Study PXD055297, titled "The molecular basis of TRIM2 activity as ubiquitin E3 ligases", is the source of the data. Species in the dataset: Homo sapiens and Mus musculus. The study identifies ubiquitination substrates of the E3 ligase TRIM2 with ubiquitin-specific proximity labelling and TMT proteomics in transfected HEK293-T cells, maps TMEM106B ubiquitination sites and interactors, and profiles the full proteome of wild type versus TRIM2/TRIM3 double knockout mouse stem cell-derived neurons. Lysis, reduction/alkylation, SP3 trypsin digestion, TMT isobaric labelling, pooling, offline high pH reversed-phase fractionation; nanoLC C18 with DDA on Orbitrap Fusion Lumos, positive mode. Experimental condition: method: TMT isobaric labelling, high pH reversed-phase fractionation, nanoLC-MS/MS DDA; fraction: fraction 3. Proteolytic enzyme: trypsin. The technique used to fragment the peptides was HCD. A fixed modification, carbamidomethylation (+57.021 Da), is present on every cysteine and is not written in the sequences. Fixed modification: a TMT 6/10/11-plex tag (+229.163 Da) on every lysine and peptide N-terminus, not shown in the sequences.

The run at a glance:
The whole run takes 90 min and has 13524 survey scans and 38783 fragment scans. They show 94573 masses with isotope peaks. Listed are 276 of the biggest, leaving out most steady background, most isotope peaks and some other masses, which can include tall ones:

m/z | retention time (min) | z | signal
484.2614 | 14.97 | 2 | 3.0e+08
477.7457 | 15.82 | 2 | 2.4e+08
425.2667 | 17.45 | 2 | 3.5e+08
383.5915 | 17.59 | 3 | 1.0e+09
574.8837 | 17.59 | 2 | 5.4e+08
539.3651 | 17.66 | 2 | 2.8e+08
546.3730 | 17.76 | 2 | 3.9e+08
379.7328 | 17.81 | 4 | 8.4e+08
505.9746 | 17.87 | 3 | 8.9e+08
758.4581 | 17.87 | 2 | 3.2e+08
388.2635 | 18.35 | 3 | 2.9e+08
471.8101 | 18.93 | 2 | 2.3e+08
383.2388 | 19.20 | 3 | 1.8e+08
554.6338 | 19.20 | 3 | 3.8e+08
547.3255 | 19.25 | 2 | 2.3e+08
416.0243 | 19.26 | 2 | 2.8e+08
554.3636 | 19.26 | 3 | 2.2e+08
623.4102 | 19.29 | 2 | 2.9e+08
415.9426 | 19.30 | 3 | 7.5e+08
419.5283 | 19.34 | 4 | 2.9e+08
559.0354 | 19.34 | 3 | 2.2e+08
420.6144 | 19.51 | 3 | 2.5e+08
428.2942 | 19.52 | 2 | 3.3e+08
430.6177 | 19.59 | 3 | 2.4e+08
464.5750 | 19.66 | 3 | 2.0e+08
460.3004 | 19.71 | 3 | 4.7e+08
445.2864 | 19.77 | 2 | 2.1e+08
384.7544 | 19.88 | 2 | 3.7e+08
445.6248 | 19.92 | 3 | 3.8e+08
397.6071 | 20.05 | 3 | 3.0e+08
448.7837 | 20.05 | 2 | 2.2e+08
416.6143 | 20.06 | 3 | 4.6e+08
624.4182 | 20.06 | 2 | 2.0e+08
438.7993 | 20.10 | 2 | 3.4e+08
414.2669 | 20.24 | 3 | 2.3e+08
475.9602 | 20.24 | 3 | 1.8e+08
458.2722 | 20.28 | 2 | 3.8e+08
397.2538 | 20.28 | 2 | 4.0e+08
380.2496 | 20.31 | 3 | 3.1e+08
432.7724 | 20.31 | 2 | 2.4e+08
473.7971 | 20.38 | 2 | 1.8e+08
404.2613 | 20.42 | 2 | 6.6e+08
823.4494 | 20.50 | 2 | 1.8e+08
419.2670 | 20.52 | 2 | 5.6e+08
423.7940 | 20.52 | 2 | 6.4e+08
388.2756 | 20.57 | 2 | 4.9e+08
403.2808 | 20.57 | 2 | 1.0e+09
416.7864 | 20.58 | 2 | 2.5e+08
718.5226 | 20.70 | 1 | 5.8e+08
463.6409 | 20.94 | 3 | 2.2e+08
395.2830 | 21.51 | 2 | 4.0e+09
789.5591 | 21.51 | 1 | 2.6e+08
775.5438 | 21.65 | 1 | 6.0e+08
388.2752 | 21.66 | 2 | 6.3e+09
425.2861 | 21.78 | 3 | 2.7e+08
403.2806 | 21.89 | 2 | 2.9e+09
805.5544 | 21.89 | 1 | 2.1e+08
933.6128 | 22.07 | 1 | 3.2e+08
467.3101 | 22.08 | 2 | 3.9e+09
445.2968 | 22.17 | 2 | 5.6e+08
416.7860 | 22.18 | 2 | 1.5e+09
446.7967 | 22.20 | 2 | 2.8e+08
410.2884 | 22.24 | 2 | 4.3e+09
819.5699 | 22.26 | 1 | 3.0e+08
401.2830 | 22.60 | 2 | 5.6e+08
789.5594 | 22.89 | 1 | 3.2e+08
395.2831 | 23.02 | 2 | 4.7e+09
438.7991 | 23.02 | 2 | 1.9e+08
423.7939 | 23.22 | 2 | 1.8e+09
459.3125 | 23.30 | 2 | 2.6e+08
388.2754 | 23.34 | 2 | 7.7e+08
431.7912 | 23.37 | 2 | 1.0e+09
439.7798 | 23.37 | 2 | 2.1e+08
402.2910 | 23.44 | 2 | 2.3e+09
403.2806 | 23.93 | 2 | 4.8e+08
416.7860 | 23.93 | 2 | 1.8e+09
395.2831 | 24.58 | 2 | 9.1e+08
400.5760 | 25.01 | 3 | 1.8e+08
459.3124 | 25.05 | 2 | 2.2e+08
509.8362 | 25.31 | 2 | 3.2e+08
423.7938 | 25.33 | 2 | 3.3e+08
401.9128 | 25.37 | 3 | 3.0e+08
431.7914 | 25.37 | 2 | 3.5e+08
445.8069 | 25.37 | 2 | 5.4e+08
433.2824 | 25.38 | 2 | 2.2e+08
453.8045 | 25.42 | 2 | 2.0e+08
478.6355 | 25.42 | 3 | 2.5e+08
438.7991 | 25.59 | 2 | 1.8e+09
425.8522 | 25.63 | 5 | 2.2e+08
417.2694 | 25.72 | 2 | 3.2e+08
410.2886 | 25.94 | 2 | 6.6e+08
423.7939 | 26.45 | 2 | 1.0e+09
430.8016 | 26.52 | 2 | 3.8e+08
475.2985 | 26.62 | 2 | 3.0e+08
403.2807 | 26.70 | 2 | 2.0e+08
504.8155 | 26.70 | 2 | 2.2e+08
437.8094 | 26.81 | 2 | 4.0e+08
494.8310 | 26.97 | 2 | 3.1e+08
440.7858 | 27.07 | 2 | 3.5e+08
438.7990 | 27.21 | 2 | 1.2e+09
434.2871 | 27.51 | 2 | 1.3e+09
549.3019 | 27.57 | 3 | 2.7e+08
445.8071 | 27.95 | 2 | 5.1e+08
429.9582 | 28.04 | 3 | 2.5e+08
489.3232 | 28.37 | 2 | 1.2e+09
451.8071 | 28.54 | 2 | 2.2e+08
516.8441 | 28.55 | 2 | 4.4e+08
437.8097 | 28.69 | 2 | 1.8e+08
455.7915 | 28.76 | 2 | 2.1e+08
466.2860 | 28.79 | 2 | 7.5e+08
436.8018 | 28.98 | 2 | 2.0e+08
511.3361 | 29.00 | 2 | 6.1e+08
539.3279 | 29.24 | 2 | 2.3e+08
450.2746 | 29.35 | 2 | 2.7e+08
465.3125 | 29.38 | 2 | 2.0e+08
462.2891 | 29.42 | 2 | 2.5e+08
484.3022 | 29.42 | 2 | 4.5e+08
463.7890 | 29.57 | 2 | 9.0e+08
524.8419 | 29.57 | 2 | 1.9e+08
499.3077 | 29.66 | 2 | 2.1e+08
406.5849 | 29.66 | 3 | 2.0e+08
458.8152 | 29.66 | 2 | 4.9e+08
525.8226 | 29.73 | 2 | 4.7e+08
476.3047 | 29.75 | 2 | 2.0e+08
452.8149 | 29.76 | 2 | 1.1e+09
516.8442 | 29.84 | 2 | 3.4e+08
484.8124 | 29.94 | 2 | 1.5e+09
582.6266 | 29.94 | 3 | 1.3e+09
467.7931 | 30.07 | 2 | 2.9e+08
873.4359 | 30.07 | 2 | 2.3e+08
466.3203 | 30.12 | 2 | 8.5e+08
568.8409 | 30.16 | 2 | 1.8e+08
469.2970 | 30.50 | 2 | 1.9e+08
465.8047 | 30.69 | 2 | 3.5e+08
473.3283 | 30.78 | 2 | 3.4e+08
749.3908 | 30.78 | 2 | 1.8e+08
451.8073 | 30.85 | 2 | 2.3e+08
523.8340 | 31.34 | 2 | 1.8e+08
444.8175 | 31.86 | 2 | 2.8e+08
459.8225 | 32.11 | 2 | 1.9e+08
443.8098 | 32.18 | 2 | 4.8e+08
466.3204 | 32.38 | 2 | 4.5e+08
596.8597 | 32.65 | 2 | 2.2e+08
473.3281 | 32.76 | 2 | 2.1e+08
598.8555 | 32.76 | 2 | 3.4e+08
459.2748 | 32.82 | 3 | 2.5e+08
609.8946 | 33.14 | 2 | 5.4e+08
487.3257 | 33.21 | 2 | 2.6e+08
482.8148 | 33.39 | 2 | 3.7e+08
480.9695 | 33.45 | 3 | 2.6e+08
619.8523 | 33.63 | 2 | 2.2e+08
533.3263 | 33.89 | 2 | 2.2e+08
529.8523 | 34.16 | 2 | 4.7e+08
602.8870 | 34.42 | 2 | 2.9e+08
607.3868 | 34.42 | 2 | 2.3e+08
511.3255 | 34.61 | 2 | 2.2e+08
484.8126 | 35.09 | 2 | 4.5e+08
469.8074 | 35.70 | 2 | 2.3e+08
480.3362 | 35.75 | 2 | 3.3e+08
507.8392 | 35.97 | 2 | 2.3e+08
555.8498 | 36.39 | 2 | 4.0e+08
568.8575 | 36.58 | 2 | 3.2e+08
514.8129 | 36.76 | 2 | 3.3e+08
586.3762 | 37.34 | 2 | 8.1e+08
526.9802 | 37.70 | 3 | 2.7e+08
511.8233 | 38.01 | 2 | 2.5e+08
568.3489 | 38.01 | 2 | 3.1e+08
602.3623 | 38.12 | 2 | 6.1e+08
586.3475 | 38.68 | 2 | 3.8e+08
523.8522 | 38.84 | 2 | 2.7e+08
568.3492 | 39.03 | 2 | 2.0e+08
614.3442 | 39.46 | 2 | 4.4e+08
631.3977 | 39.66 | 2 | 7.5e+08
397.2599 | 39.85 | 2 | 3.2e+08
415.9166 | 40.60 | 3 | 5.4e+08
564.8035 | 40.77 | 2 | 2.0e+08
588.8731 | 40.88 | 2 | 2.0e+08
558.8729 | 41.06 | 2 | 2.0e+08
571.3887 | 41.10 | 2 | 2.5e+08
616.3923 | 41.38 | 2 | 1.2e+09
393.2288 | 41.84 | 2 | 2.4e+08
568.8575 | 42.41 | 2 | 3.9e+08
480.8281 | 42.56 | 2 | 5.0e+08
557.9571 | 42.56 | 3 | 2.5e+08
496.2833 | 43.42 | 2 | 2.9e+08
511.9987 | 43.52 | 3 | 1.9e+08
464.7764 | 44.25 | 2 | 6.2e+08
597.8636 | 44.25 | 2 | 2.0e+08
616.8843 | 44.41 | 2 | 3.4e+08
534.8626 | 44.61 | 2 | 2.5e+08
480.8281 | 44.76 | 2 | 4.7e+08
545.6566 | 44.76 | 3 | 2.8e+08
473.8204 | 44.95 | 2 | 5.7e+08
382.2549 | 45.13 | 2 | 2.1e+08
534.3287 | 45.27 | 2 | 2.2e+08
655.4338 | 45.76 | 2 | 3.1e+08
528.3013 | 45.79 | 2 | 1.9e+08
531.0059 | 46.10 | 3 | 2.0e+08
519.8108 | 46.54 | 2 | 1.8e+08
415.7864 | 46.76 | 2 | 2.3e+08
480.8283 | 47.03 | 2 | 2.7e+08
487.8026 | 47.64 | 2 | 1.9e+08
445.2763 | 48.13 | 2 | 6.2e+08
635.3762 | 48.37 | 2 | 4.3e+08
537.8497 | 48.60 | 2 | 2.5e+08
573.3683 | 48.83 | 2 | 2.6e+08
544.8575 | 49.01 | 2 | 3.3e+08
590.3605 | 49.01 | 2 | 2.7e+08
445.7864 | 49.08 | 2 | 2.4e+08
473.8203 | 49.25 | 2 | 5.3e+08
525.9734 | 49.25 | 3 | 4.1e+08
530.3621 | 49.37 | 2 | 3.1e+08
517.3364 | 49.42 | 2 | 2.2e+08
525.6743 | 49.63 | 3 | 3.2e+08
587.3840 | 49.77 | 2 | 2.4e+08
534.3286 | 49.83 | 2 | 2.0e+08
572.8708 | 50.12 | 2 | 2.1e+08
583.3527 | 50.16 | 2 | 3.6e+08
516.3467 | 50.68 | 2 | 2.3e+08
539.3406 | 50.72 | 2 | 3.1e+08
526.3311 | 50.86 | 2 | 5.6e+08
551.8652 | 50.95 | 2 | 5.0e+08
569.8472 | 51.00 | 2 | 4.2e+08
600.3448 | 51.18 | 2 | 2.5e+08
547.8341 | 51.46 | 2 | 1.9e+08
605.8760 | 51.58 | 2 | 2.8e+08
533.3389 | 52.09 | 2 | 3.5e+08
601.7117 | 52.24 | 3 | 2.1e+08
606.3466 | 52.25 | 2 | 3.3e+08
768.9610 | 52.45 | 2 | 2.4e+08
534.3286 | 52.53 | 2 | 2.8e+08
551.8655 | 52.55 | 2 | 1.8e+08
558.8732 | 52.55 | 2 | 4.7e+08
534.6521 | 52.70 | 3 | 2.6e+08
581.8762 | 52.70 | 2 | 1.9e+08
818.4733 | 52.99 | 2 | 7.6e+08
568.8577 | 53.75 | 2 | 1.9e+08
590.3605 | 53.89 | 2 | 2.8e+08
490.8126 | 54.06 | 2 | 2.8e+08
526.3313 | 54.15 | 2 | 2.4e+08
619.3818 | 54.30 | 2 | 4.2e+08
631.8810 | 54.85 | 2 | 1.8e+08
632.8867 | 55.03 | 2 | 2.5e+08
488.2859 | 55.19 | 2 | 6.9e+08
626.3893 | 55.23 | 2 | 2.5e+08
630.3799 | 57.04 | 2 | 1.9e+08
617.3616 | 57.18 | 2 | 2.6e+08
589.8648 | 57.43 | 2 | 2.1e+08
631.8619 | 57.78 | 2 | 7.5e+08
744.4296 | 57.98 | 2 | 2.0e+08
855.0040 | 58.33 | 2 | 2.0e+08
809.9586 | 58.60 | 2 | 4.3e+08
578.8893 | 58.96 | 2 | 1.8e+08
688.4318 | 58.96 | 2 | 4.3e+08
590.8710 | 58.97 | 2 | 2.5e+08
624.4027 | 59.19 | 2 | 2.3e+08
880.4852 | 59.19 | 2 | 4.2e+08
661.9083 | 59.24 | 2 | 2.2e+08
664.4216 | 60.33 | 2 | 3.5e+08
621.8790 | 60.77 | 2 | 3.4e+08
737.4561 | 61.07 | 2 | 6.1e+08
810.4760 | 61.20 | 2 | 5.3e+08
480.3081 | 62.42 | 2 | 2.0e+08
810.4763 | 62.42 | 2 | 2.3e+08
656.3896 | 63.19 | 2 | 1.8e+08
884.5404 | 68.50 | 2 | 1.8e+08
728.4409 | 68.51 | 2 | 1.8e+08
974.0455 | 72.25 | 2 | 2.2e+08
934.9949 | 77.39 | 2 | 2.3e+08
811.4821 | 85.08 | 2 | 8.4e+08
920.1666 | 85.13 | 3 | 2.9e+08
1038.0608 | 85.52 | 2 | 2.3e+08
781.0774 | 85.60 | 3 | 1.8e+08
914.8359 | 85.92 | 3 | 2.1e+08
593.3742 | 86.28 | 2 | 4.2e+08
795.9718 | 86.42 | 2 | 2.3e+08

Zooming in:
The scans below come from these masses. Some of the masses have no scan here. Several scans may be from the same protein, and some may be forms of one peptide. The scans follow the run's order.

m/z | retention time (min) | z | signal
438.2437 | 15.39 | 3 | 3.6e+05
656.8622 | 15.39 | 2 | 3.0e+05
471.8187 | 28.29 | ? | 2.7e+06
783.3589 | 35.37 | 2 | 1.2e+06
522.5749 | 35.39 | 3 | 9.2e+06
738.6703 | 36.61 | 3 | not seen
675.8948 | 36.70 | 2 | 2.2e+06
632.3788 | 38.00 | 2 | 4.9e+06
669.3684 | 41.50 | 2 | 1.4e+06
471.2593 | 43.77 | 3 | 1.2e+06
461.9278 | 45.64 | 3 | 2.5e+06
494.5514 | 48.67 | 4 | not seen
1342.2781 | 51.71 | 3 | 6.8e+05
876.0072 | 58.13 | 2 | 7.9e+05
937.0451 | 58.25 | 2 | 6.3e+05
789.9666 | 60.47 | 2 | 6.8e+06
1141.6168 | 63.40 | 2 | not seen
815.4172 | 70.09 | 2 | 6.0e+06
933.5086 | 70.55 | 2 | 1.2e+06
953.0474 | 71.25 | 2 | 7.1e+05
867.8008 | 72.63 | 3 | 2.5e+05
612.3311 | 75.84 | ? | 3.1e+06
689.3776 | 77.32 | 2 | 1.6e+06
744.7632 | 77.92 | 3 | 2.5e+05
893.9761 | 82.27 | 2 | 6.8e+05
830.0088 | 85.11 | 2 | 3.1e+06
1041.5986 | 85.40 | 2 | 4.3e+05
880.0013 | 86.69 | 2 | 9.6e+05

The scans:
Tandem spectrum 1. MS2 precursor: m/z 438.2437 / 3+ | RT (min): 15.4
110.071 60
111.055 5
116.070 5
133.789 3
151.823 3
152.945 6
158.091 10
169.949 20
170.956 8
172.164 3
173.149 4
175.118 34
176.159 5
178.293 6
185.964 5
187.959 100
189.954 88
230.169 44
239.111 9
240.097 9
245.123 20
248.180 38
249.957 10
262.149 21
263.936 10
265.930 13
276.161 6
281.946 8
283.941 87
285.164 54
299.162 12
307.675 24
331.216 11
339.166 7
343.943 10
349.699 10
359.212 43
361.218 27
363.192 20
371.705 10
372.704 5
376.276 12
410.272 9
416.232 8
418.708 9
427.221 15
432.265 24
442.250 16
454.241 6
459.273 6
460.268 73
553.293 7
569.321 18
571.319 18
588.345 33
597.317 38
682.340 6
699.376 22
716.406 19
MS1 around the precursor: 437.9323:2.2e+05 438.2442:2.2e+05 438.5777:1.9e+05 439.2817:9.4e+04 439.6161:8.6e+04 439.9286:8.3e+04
Peptide call: ETHQQVVSR
Reliability: confident
Matched peaks:
- imm(H), 110.071
- y1-NH3, 158.091
- y1, 175.118
- cleaved tag, 230.169
- int. TH, 239.111
- y2-NH3, 245.123
- y2, 262.149
- b3++, 299.162
- a1, 331.216
- y6-H2O++, 349.699
- b1, 359.212
- y3, 361.218
- b4++, 363.192
- b5-NH3++, 418.708
- b5++, 427.221
- a2, 432.265
- b2-H2O, 442.250
- a3, 569.321
- y5-NH3, 571.319
- y5, 588.345
- b3, 597.317
- y6-NH3, 699.376
- y6, 716.406

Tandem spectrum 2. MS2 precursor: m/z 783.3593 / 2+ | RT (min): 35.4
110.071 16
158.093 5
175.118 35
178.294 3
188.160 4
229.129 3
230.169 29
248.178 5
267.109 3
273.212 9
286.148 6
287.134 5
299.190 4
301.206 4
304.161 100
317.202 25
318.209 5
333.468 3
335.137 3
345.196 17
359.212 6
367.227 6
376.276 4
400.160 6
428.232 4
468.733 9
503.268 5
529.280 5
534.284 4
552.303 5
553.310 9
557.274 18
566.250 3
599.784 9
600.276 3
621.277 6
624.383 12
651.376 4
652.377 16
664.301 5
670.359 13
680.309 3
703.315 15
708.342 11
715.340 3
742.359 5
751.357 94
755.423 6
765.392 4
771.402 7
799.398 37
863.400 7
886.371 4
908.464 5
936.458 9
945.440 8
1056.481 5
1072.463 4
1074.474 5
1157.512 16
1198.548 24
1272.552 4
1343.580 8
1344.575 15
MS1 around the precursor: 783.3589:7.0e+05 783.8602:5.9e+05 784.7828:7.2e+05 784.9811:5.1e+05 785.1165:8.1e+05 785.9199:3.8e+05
Peptide call: DM(ox)ELEHFDER
Reliability: confident
Matched peaks:
- imm(H), 110.071
- y1-NH3, 158.093
- y1, 175.118
- cleaved tag, 230.169
- y2-H2O, 286.148
- y2-NH3, 287.134
- y2, 304.161
- a1, 317.202
- b1, 345.196
- int. HFD, 400.160
- b2-CH4SO, 428.232
- b3-CH4SO, 557.274
- y4, 566.250
- b3, 621.277
- b4-CH4SO, 670.359
- y5, 703.315
- parent-CH4SO++, 751.357
- b5-CH4SO, 799.398
- b5, 863.400
- b6-CH4SO, 936.458
- y7, 945.440
- y8-H2O, 1056.481
- y8, 1074.474
- y9-CH4SO, 1157.512
- b8-CH4SO, 1198.548

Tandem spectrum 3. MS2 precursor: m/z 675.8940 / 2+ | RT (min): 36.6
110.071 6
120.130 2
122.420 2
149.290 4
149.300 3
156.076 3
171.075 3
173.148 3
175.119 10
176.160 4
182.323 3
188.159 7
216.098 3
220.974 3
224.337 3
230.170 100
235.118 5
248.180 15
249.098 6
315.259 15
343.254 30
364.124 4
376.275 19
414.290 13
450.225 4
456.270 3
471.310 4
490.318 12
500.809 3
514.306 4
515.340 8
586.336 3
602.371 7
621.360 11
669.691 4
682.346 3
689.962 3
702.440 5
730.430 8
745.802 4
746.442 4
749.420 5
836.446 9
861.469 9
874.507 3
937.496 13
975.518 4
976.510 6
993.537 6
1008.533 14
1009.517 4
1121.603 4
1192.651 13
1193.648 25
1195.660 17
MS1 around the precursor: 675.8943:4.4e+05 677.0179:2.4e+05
Peptide call: LATSQMNK
Reliability: confident
Matched peaks:
- cleaved tag, 230.170
- a1, 315.259
- b1, 343.254
- y1, 376.275
- b2, 414.290
- y2, 490.318
- b3, 515.340
- b4, 602.371
- y3, 621.360
- b5, 730.430
- y4, 749.420
- y5, 836.446
- b6, 861.469
- y6, 937.496
- b7, 975.518
- y7, 1008.533

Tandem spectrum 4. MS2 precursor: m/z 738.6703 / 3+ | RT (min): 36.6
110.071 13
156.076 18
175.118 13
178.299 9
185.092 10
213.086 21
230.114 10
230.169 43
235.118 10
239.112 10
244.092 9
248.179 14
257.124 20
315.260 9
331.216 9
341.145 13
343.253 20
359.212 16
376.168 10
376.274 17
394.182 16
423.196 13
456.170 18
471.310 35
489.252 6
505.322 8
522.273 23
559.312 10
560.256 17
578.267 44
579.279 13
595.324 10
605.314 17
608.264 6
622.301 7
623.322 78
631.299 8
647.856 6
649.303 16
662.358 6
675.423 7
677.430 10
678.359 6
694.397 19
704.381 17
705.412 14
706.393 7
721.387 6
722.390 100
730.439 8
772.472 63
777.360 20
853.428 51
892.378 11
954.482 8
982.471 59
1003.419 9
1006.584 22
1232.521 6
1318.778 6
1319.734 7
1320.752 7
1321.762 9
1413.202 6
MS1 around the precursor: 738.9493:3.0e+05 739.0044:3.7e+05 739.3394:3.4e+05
Peptide call: EYTVMEPDQDGAAPSHTH
Reliability: confident
Matched peaks:
- imm(H), 110.071
- y1, 156.076
- int. PS, 185.092
- int. PD, 213.086
- cleaved tag, 230.169
- y2-H2O, 239.112
- int. DQ, 244.092
- y2, 257.124
- a1, 331.216
- int. PDQ, 341.145
- b1, 359.212
- y3-H2O, 376.168
- y3, 394.182
- int. PSHT, 423.196
- int. PDQD, 456.170
- b2, 522.273
- y5-H2O, 560.256
- y5, 578.267
- a3, 595.324
- b3-H2O, 605.314
- b3, 623.322
- y6, 649.303
- a4, 694.397
- b4-H2O, 704.381
- b4, 722.390
- y8, 777.360
- b5, 853.428
- a6, 954.482
- b6, 982.471
- y10-NH3, 1003.419
- y12, 1232.521

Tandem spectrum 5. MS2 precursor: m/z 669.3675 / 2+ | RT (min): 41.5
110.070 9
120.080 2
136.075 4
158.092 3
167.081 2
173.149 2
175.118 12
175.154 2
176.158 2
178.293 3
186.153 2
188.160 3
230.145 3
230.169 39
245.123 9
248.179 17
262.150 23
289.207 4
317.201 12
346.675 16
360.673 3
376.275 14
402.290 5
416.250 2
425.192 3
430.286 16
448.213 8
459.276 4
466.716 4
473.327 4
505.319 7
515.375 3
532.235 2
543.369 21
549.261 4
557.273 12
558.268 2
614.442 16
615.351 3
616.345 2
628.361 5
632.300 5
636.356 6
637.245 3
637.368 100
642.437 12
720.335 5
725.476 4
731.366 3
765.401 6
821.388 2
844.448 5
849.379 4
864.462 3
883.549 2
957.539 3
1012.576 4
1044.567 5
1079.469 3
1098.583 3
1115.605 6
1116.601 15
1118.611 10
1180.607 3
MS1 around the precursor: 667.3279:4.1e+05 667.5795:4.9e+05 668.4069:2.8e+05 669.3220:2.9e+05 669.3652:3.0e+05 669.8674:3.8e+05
Peptide call: SLLVM(ox)TGESR
Reliability: confident
Matched peaks:
- y1-NH3, 158.092
- y1, 175.118
- cleaved tag, 230.169
- y2-NH3, 245.123
- y2, 262.150
- a1, 289.207
- b1, 317.201
- a2, 402.290
- b2, 430.286
- y4, 448.213
- a3, 515.375
- y5-NH3, 532.235
- b3, 543.369
- y5, 549.261
- a4, 614.442
- y6-CH4SO, 632.300
- parent-CH4SO++, 637.368
- b4, 642.437
- b5-CH4SO, 725.476
- y7-CH4SO, 731.366
- y8-CH4SO, 844.448
- y9-CH4SO, 957.539

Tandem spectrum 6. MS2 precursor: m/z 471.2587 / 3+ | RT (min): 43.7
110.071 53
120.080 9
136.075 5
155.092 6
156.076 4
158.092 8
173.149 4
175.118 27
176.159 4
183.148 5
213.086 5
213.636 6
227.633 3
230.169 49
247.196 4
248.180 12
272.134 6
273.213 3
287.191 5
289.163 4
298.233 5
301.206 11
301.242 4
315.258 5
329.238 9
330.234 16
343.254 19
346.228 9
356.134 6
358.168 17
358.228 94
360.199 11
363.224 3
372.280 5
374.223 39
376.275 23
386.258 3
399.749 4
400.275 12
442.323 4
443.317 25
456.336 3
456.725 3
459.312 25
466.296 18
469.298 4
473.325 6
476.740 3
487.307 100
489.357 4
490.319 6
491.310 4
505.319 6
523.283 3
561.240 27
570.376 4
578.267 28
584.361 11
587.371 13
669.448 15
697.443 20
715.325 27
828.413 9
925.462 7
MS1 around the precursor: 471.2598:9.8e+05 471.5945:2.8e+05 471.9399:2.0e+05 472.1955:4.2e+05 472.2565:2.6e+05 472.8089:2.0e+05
Peptide call: GSLPLHW(diox)ANR
Reliability: fairly confident
Matched peaks:
- imm(H), 110.071
- y1-NH3, 158.092
- y1, 175.118
- cleaved tag, 230.169
- y2-NH3, 272.134
- b1, 287.191
- y2, 289.163
- a2, 346.228
- int. HW(diox), 356.134
- y5++, 358.168
- y3, 360.199
- b2, 374.223
- a3, 459.312
- b3-H2O, 469.298
- b3, 487.307
- y4-NH3, 561.240
- y4, 578.267
- b4, 584.361
- a5, 669.448
- b5, 697.443
- y5, 715.325
- y6, 828.413
- y7, 925.462

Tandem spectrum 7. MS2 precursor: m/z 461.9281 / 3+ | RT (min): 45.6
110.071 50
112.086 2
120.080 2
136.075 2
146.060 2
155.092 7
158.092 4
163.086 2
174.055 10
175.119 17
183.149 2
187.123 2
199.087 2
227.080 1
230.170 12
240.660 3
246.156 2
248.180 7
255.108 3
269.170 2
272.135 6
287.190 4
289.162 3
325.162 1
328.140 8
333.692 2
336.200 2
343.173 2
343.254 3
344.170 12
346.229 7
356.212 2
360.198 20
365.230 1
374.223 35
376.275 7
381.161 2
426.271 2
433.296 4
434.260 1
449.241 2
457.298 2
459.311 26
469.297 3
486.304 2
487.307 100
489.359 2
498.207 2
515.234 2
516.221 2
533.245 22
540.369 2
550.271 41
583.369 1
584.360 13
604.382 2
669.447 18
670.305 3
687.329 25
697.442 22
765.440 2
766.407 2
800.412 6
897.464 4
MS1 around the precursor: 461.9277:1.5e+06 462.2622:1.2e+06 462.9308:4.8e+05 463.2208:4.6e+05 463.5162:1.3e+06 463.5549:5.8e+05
Relative to scan 6, the neutral mass is about 27.99 Da lighter. Recurring here: scan 6's b1, b2, b3, b4, b5, y1, y2 and y3. Moved by the same mass, divided by the ion's charge: that scan's y4 to 550.271, y5 to 687.329, y5++ to 344.170, y6 to 800.412, y7 to 897.464.
Peptide call: GSLPLHW(kyn)ANR
Reliability: fairly confident
Matched peaks:
- imm(H), 110.071
- imm(R-NH3), 112.086
- y1-NH3, 158.092
- y1, 175.119
- cleaved tag, 230.170
- y2-NH3, 272.135
- b1, 287.190
- y2, 289.162
- int. HW(kyn), 328.140
- y3-NH3, 343.173
- y5++, 344.170
- a2, 346.229
- b2-H2O, 356.212
- y3, 360.198
- b2, 374.223
- y7++, 449.241
- a3, 459.311
- b3-H2O, 469.297
- b3, 487.307
- y4-NH3, 533.245
- y4, 550.271
- b4, 584.360
- a5, 669.447
- y5-NH3, 670.305
- y5, 687.329
- b5, 697.442
- y6, 800.412
- y7, 897.464

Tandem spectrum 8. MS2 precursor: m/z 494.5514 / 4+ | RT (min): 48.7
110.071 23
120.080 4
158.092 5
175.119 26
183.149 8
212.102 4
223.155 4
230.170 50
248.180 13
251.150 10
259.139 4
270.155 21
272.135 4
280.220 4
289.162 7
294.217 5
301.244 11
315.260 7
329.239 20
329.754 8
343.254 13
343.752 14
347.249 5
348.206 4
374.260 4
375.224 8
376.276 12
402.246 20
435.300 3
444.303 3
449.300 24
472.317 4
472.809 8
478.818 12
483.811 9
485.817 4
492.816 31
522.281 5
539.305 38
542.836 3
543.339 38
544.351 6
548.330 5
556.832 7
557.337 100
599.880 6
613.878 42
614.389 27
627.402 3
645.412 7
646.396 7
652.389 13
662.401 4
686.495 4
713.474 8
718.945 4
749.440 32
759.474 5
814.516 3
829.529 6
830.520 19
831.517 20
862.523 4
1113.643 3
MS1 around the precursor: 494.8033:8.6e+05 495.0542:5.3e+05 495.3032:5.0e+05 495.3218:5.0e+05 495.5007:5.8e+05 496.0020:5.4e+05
Peptide call: KVPNSELPIHINR
Reliability: confident
Matched peaks:
- imm(H), 110.071
- y1-NH3, 158.092
- y1, 175.119
- int. PN, 212.102
- int. IH-CO, 223.155
- cleaved tag, 230.170
- int. IH, 251.150
- y4++, 270.155
- y2-NH3, 272.135
- y2, 289.162
- b1++, 294.217
- b2++, 343.752
- y6++, 375.224
- y3, 402.246
- b4++, 449.300
- b5-H2O++, 483.811
- b5++, 492.816
- y4-NH3, 522.281
- y4, 539.305
- b6-H2O++, 548.330
- b6++, 557.337
- b7++, 613.878
- y5, 652.389
- b8++, 662.401
- b2, 686.495
- b9++, 718.945
- y6, 749.440
- y7, 862.523

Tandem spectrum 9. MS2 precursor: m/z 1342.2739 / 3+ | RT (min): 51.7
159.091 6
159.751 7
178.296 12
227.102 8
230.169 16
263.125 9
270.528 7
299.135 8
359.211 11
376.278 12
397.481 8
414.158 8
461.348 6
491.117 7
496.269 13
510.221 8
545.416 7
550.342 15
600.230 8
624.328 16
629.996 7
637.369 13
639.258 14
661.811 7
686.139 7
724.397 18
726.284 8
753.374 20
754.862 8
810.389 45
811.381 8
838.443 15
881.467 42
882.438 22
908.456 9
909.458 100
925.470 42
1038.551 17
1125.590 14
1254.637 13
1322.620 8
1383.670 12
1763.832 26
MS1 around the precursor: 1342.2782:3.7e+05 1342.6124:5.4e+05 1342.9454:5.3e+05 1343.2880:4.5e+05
Peptide call: EHQEGVPNSDEGYWDSTTPGPEEESISNSSSSK
Reliability: confident
Matched peaks:
- imm(W), 159.091
- int. PE, 227.102
- cleaved tag, 230.169
- int. PNS, 299.135
- b1, 359.211
- y1, 376.278
- int. PNSD, 414.158
- b2, 496.269
- y3, 550.342
- b3, 624.328
- y4, 637.369
- int. PGPEEE, 639.258
- b10++, 661.811
- y5, 724.397
- b4, 753.374
- b5, 810.389
- y6, 838.443
- a6, 881.467
- y15++, 882.438
- y7-NH3, 908.456
- b6, 909.458
- y7, 925.470
- y8, 1038.551
- y9, 1125.590
- y10, 1254.637
- b10, 1322.620
- y11, 1383.670
- y15, 1763.832

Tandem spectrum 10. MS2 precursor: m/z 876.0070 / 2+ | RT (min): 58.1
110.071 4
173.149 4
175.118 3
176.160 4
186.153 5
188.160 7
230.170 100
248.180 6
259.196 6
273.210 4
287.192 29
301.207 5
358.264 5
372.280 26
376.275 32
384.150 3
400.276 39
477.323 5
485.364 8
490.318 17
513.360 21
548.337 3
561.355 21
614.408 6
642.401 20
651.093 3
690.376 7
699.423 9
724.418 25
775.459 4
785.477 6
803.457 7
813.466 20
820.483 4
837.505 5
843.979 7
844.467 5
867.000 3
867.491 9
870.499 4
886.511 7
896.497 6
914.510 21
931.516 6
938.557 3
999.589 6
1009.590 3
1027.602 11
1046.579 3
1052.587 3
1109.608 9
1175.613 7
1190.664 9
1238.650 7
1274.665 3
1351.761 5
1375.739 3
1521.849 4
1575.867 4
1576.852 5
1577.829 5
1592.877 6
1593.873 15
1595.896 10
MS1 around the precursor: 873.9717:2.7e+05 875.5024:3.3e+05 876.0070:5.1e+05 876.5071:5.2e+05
Peptide call: GLIEGNTIYANK
Reliability: confident
Matched peaks:
- cleaved tag, 230.170
- a1, 259.196
- b1, 287.192
- y1-H2O, 358.264
- a2, 372.280
- y1, 376.275
- b2, 400.276
- a3, 485.364
- y2, 490.318
- b3, 513.360
- y3, 561.355
- a4, 614.408
- b4, 642.401
- b5, 699.423
- y4, 724.418
- a6, 785.477
- b6, 813.466
- y5-NH3, 820.483
- y5, 837.505
- parent-H2O++, 867.000
- parent-NH3++, 867.491
- b7-H2O, 896.497
- b7, 914.510
- y6, 938.557
- b8-H2O, 1009.590
- b8, 1027.602
- y7, 1052.587
- y8, 1109.608
- b9, 1190.664
- y9, 1238.650
- b11, 1375.739

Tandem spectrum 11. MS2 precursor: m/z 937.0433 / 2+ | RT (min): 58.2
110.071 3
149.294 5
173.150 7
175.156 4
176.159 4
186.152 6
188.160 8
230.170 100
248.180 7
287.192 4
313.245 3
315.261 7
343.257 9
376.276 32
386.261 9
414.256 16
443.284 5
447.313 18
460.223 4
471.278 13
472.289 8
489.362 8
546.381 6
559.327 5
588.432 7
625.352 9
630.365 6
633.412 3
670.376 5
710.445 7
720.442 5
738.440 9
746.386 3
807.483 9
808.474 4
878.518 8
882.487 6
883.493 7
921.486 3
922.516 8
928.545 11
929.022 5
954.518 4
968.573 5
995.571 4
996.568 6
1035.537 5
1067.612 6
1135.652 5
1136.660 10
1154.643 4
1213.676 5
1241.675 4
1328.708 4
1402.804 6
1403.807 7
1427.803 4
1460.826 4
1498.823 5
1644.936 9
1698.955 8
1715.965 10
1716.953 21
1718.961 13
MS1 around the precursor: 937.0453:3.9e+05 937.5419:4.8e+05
Peptide call: PSGPGLGSLASSSVAK
Reliability: confident
Matched peaks:
- cleaved tag, 230.170
- y1, 376.276
- a2, 386.261
- b2, 414.256
- a3, 443.284
- y2, 447.313
- b3, 471.278
- y3, 546.381
- y10-H2O++, 559.327
- b5, 625.352
- y4, 633.412
- a6, 710.445
- y5, 720.442
- b6, 738.440
- y6, 807.483
- y7, 878.518
- b8, 882.487
- b9, 995.571
- y10, 1135.652
- y13, 1402.804
- y13 M+1, 1403.807

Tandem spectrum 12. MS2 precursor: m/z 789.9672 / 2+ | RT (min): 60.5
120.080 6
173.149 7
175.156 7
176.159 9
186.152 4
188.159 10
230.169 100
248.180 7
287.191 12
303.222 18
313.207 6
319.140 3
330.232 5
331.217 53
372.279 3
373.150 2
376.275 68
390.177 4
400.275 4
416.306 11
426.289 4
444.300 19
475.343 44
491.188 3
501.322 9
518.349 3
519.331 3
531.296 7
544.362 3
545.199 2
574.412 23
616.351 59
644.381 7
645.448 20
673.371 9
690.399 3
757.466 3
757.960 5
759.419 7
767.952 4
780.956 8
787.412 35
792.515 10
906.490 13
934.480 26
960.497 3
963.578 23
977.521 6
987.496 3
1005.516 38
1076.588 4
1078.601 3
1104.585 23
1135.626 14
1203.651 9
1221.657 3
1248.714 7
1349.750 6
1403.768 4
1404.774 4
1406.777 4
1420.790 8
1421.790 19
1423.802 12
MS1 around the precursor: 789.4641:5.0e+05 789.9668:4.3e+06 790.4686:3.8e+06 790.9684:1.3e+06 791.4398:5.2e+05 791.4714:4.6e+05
Peptide call: TIGDGNFAVVK
Reliability: confident
Matched peaks:
- imm(F), 120.080
- cleaved tag, 230.169
- a1, 303.222
- int. GNF, 319.140
- b1, 331.217
- y1, 376.275
- int. GNFA, 390.177
- a2, 416.306
- b2-H2O, 426.289
- b2, 444.300
- y2, 475.343
- b3, 501.322
- y8-NH3++, 531.296
- y3, 574.412
- b4, 616.351
- y4, 645.448
- b5, 673.371
- a6, 759.419
- parent-H2O++, 780.956
- b6, 787.412
- y5, 792.515
- a7, 906.490
- b7, 934.480
- y7, 963.578
- a8, 977.521
- b8, 1005.516
- a9, 1076.588
- y8, 1078.601
- b9, 1104.585
- y9, 1135.626
- b10, 1203.651
- y10, 1248.714

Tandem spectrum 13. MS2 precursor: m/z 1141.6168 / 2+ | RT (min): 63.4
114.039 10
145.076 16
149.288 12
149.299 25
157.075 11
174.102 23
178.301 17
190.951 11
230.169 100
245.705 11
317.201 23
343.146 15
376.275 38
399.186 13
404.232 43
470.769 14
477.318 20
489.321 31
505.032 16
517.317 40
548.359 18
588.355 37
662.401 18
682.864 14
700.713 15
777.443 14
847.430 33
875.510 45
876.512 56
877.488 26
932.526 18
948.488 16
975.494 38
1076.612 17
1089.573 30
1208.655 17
Peptide call: no reliable match

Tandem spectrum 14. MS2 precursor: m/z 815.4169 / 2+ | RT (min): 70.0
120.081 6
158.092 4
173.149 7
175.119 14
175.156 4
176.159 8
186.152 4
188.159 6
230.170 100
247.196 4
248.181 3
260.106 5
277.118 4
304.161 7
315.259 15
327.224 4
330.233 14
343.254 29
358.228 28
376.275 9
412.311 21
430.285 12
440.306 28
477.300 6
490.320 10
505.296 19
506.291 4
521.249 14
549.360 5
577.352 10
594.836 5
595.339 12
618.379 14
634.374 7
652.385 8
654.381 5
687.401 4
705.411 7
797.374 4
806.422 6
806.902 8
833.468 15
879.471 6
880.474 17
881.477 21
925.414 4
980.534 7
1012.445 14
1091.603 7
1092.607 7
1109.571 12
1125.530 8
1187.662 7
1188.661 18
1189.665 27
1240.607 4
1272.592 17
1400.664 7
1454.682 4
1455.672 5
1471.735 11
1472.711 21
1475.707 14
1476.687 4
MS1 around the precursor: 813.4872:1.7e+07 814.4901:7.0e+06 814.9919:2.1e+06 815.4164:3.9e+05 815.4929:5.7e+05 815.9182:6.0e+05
Peptide call: QFLSQFEMQSR
Reliability: confident
Matched peaks:
- imm(F), 120.081
- y1-NH3, 158.092
- y1, 175.119
- cleaved tag, 230.170
- a1, 330.233
- b1, 358.228
- a2, 477.300
- b2, 505.296
- y4, 521.249
- b3, 618.379
- b4-H2O, 687.401
- b4, 705.411
- parent-H2O++, 806.422
- parent-NH3++, 806.902
- b5, 833.468
- y7, 925.414
- b6, 980.534
- y8, 1012.445
- b7, 1109.571
- y9, 1125.530
- b8, 1240.607
- y10, 1272.592

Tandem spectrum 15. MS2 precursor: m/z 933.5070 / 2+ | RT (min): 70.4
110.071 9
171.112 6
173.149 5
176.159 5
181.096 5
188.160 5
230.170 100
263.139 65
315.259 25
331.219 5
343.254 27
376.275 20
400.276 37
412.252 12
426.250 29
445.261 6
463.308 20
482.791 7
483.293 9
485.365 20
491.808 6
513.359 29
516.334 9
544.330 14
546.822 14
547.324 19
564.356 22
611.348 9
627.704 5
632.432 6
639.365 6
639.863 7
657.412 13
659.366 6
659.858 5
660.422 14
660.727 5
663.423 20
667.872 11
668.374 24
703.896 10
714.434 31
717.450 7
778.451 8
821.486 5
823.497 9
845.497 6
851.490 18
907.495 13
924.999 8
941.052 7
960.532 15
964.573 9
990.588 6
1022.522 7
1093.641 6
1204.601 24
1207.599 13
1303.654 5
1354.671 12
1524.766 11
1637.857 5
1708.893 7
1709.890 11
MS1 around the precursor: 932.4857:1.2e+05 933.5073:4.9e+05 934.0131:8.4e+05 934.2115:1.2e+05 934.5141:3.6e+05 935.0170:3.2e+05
Peptide call: TNVLGHLQQGGAPTPF
Reliability: confident
Matched peaks:
- imm(H), 110.071
- cleaved tag, 230.170
- y2, 263.139
- b1, 331.219
- b2, 445.261
- a3, 516.334
- b3, 544.330
- b8++, 546.822
- b10++, 639.365
- b10++ M+1, 639.863
- b4, 657.412
- b11++, 667.872
- b5, 714.434
- a6, 823.497
- b6, 851.490
- parent-NH3++, 924.999
- b7, 964.573

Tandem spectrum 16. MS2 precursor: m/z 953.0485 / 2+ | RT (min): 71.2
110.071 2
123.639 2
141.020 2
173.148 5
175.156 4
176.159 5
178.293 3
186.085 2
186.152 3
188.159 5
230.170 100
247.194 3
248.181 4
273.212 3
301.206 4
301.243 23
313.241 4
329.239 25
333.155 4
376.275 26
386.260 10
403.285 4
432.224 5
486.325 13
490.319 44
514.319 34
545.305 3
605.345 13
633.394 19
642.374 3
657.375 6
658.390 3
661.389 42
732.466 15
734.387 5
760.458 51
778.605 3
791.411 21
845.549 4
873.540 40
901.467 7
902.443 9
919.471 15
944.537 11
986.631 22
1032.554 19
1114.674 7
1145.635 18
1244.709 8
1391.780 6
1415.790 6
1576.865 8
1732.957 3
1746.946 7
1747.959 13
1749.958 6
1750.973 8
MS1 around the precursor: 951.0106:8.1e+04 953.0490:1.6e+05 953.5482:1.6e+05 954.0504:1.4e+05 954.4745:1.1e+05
Peptide call: VGQFVLIQGEDNK
Reliability: confident
Matched peaks:
- int. GQ, 186.085
- cleaved tag, 230.170
- a1, 301.243
- b1, 329.239
- int. GQF, 333.155
- y1, 376.275
- b2, 386.260
- int. GQFV, 432.224
- a3, 486.325
- y2, 490.319
- b3, 514.319
- y3, 605.345
- a4, 633.394
- b4, 661.389
- a5, 732.466
- y4, 734.387
- b5, 760.458
- y5, 791.411
- a6, 845.549
- b6, 873.540
- y6-H2O, 901.467
- y6-NH3, 902.443
- y6, 919.471
- parent-NH3++, 944.537
- b7, 986.631
- y7, 1032.554
- b8, 1114.674
- y8, 1145.635
- y9, 1244.709
- y10, 1391.780
- b11, 1415.790
- y12, 1576.865

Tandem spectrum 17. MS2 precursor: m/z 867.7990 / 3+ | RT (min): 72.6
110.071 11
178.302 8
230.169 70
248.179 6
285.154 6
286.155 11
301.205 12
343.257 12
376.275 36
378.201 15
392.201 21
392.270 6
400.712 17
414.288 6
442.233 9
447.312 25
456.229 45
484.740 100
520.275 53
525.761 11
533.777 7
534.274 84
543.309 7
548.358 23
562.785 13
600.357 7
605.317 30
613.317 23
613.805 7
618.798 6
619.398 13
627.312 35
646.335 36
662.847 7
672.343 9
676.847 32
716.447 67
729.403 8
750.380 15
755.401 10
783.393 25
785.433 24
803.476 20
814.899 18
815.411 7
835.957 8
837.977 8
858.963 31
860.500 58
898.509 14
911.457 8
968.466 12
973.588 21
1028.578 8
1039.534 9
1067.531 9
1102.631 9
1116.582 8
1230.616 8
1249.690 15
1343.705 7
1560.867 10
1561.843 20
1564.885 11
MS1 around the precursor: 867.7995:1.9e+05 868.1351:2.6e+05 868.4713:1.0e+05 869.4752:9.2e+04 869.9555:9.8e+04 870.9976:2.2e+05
Peptide call: SSNAGHQGVWVFEIGSPATAK
Reliability: confident
Matched peaks:
- imm(H), 110.071
- cleaved tag, 230.169
- int. QGV, 285.154
- int. VW, 286.155
- y1, 376.275
- b6++, 392.201
- y2, 447.312
- b7++, 456.229
- b8++, 484.740
- b9-NH3++, 525.761
- b9++, 534.274
- y9-NH3++, 543.309
- y3, 548.358
- b10-NH3++, 618.798
- y4, 619.398
- b10++, 627.312
- b5, 646.335
- b11++, 676.847
- y5, 716.447
- b12++, 750.380
- a6, 755.401
- b6, 783.393
- y6, 803.476
- b13++, 814.899
- y7, 860.500
- b7, 911.457
- b8, 968.466
- y8, 973.588
- b9, 1067.531
- y9, 1102.631
- y10, 1249.690

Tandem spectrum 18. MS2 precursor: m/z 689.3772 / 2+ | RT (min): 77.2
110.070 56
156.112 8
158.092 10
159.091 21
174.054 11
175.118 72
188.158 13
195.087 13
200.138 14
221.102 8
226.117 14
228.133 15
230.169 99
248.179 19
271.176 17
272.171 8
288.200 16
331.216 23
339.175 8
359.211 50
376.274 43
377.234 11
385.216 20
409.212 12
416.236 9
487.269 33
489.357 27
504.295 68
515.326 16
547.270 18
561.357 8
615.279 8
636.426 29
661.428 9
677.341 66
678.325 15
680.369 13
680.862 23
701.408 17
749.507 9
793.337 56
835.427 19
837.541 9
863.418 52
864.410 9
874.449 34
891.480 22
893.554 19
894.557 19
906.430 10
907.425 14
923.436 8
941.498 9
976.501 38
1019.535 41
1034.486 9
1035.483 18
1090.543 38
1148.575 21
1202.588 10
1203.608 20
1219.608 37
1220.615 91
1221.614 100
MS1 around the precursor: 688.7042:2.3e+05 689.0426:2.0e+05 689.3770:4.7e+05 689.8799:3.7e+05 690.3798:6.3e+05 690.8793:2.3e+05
Peptide call: EQW(kyn)WLNLR
Reliability: fairly confident
Matched peaks:
- y1-NH3, 158.092
- imm(W), 159.091
- y1, 175.118
- cleaved tag, 230.169
- y2-NH3, 271.176
- y2, 288.200
- a1, 331.216
- b1, 359.211
- y3-NH3, 385.216
- b2, 487.269
- y4, 515.326
- b3, 677.341
- parent-H2O++, 680.369
- parent-NH3++, 680.862
- y5, 701.408
- a4, 835.427
- b4, 863.418
- y6-NH3, 874.449
- y6, 891.480
- b5, 976.501
- y7, 1019.535
- b6, 1090.543

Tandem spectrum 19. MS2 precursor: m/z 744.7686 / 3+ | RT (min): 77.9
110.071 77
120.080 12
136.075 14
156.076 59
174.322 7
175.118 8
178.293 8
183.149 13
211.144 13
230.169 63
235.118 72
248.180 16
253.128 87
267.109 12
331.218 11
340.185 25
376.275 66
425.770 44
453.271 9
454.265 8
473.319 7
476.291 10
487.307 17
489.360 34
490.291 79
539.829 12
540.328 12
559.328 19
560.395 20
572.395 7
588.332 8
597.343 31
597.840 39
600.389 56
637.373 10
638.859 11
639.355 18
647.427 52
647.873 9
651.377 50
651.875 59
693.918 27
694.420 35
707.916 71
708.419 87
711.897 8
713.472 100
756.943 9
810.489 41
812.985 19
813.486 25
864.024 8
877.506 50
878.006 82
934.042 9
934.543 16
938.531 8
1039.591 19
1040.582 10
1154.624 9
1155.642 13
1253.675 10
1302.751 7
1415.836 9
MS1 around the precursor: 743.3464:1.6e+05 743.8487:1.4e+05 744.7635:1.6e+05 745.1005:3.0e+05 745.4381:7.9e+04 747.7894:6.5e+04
Peptide call: GISLLHEVDTQYSALK
Reliability: fairly confident
Matched peaks:
- imm(H), 110.071
- imm(Y), 136.075
- cleaved tag, 230.169
- y1, 376.275
- b6++, 425.770
- b3, 487.307
- y2, 489.360
- b7++, 490.291
- b8++, 539.829
- b8++ M+1, 540.328
- y3, 560.395
- a4, 572.395
- b9-H2O++, 588.332
- b9++, 597.343
- b9++ M+1, 597.840
- b4, 600.389
- b10-H2O++, 638.859
- y4, 647.427
- b11++, 711.897
- b5, 713.472
- y5, 810.489
- y7, 1039.591
- y8, 1154.624

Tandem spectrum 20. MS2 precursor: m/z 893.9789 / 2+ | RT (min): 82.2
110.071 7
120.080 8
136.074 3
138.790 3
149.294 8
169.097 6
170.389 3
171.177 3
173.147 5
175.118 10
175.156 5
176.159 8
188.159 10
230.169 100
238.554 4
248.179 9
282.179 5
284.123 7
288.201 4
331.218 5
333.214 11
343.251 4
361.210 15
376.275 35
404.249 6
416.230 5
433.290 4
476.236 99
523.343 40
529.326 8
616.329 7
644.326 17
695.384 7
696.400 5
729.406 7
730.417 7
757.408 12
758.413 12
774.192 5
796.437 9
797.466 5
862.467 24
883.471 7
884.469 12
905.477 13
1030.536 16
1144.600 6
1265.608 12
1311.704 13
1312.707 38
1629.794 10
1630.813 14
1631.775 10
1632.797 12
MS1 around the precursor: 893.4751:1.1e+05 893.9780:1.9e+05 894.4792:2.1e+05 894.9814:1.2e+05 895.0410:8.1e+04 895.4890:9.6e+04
Peptide call: MDPAIFSTGDFK
Reliability: confident
Matched peaks:
- imm(F), 120.080
- int. PA, 169.097
- cleaved tag, 230.169
- int. PAI, 282.179
- int. DPA, 284.123
- a1, 333.214
- b1, 361.210
- y1, 376.275
- b2, 476.236
- y2, 523.343
- a4, 616.329
- b4, 644.326
- y4, 695.384
- b5, 757.408
- y5, 796.437
- y6, 883.471
- y7, 1030.536
- y10, 1311.704

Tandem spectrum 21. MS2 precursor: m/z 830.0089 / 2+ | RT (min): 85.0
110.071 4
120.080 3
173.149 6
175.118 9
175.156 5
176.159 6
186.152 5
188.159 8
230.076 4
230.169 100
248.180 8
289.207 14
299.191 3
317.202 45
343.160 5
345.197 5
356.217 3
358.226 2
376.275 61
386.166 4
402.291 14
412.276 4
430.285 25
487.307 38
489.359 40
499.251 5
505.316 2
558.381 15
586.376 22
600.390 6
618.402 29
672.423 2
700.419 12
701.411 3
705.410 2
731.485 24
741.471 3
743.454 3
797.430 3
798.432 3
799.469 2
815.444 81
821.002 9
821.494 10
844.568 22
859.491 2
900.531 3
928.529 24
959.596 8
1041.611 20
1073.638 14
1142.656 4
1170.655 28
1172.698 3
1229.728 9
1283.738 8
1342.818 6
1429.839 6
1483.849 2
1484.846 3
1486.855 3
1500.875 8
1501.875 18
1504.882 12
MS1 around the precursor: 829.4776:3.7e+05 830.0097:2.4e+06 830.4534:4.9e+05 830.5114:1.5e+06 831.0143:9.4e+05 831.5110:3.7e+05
Peptide call: SLGVNDILEIK
Reliability: confident
Matched peaks:
- int. ND, 230.076
- cleaved tag, 230.169
- a1, 289.207
- b1, 317.202
- int. NDI, 343.160
- int. ILE, 356.217
- y1, 376.275
- int. GVND, 386.166
- a2, 402.291
- b2-H2O, 412.276
- b2, 430.285
- b3, 487.307
- y2, 489.359
- a4, 558.381
- b4, 586.376
- y3-H2O, 600.390
- y3, 618.402
- a5, 672.423
- b5, 700.419
- y4, 731.485
- b6-H2O, 797.430
- b6-H2O M+1, 798.432
- b6, 815.444
- parent-H2O++, 821.002
- parent-NH3++, 821.494
- y5, 844.568
- a7, 900.531
- b7, 928.529
- y6, 959.596
- b8, 1041.611
- y7, 1073.638
- a9, 1142.656
- b9, 1170.655
- y8, 1172.698
- y9, 1229.728
- b10, 1283.738
- y10, 1342.818

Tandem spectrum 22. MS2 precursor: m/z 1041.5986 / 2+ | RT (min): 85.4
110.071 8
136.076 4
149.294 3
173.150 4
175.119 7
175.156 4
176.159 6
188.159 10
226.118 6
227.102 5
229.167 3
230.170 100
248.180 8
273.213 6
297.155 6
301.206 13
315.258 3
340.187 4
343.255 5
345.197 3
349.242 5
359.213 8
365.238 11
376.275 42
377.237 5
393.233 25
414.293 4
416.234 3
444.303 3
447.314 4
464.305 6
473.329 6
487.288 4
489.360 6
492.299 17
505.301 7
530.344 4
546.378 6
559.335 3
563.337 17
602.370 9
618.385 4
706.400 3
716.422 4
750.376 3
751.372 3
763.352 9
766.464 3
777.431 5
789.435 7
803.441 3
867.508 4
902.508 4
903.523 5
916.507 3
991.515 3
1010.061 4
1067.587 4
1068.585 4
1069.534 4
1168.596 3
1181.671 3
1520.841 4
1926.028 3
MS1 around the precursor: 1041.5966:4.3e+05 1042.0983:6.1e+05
Peptide call: YVAPEIIAETGYGLK
Reliability: confident
Matched peaks:
- imm(Y), 136.076
- cleaved tag, 230.170
- int. PEI, 340.187
- a1, 365.238
- y1, 376.275
- b1, 393.233
- a2, 464.305
- y2, 489.360
- b2, 492.299
- y3, 546.378
- b3, 563.337
- y5, 766.464
- b5, 789.435
- y6, 867.508
- b6, 902.508
- y8, 1067.587
- y8 M+1, 1068.585

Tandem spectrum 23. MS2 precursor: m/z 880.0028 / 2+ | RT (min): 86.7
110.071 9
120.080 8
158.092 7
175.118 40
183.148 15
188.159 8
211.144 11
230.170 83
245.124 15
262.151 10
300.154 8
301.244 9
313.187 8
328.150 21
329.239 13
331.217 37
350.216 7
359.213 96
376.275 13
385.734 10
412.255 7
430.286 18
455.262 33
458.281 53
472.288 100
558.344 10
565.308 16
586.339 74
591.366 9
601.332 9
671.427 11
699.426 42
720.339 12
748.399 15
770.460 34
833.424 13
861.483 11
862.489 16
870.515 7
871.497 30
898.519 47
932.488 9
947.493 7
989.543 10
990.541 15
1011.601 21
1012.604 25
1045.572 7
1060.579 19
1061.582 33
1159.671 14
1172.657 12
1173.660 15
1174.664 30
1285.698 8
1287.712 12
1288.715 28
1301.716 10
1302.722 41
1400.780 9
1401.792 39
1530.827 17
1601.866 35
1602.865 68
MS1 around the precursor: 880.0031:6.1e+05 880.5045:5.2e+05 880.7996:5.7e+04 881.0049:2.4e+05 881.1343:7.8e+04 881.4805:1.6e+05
Peptide call: EVQLAQIFEPLSR
Reliability: confident
Matched peaks:
- imm(F), 120.080
- y1-NH3, 158.092
- y1, 175.118
- int. PL-CO, 183.148
- int. PL, 211.144
- cleaved tag, 230.170
- y2-NH3, 245.124
- y2, 262.151
- int. QLA, 313.187
- a1, 331.217
- b1, 359.213
- int. VQLA, 412.255
- a2, 430.286
- y4-NH3, 455.262
- b2, 458.281
- y4, 472.288
- a3, 558.344
- b3, 586.339
- y5, 601.332
- a4, 671.427
- b4, 699.426
- y6, 748.399
- b5, 770.460
- y7, 861.483
- b6, 898.519
- y8, 989.543
- b7, 1011.601
- b7 M+1, 1012.604
- y9, 1060.579
- y10, 1173.660
- b9, 1287.712
- y11, 1301.716
- y12, 1400.780

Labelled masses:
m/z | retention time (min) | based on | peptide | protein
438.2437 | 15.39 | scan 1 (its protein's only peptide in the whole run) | ETHQQVVSR | Nherf1 (rests on one peptide)
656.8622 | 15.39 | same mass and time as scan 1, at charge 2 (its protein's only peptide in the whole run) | ETHQQVVSR | Nherf1 (rests on one peptide)
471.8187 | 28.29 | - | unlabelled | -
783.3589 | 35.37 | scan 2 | DM(ox)ELEHFDER | Dclk1
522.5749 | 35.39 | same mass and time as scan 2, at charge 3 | DM(ox)ELEHFDER | Dclk1
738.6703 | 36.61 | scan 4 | EYTVMEPDQDGAAPSHTH | Nid1
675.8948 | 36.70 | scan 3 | LATSQMNK | Atg2b
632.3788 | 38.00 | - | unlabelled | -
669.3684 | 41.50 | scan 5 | SLLVM(ox)TGESR | Alkbh8
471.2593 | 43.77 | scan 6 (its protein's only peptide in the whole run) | GSLPLHW(diox)ANR | Nop14 (rests on one peptide)
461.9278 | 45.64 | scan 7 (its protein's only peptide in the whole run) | GSLPLHW(kyn)ANR | Nop14 (rests on one peptide)
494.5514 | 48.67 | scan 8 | KVPNSELPIHINR | Alkbh8
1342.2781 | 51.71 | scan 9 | EHQEGVPNSDEGYWDSTTPGPEEESISNSSSSK | Amer2
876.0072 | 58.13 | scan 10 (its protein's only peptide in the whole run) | GLIEGNTIYANK | Fbxo10 (rests on one peptide)
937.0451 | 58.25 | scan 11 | PSGPGLGSLASSSVAK | Amer2
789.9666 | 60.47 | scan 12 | TIGDGNFAVVK | Dclk1
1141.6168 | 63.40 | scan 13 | unlabelled | -
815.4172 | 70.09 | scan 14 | QFLSQFEMQSR | Cpsf6
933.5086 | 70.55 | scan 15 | TNVLGHLQQGGAPTPF | Pfkl
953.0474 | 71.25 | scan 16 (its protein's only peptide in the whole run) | VGQFVLIQGEDNK | Orc1 (rests on one peptide)
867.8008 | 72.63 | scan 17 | SSNAGHQGVWVFEIGSPATAK | Nid1
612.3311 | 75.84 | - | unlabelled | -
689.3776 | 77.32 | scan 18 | EQW(kyn)WLNLR | Pfkl
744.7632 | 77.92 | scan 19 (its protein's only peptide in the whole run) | GISLLHEVDTQYSALK | Cdr2 (rests on one peptide)
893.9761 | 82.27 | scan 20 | MDPAIFSTGDFK | Atg2b
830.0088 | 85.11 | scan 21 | SLGVNDILEIK | Cpsf6
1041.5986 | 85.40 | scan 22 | YVAPEIIAETGYGLK | Dclk1 (or a close relative)
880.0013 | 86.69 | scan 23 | EVQLAQIFEPLSR | Pds5a

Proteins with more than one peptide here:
- Scans 2, 12 and 22: 3 peptides of Serine/threonine-protein kinase DCLK1 (Dclk1, Q9JLM8). These scans cover residues 6-15, 411-421 and 569-583 of its 756 residues. 1 of the peptides could also come from a close relative.
- Scans 3 and 20: 2 peptides of Autophagy-related protein 2 homolog B (Atg2b, Q80XK6). These scans cover residues 549-560 and 1652-1659 of its 2075 residues.
- Scans 4 and 17: 2 peptides of Nidogen-1 (Nid1, P10493). These scans cover residues 252-272 and 586-603 of its 1245 residues.
- Scans 5 and 8: 2 peptides of tRNA (carboxymethyluridine(34)-5-O)-methyltransferase ALKBH8 (Alkbh8, Q80Y20). These scans cover residues 278-287 and 572-584 of its 664 residues.
- Scans 9 and 11: 2 peptides of APC membrane recruitment protein 2 (Amer2, Q8CCJ4). These scans cover residues 136-151 and 513-545 of its 672 residues.
- Scans 14 and 21: 2 peptides of Cleavage and polyadenylation specificity factor subunit 6 (Cpsf6, Q6NVF9). These scans cover residues 103-113 and 162-172 of its 551 residues.
- Scans 15 and 18: 2 peptides of ATP-dependent 6-phosphofructokinase, liver type (Pfkl, P12382). These scans cover residues 655-670 and 738-745 of its 780 residues.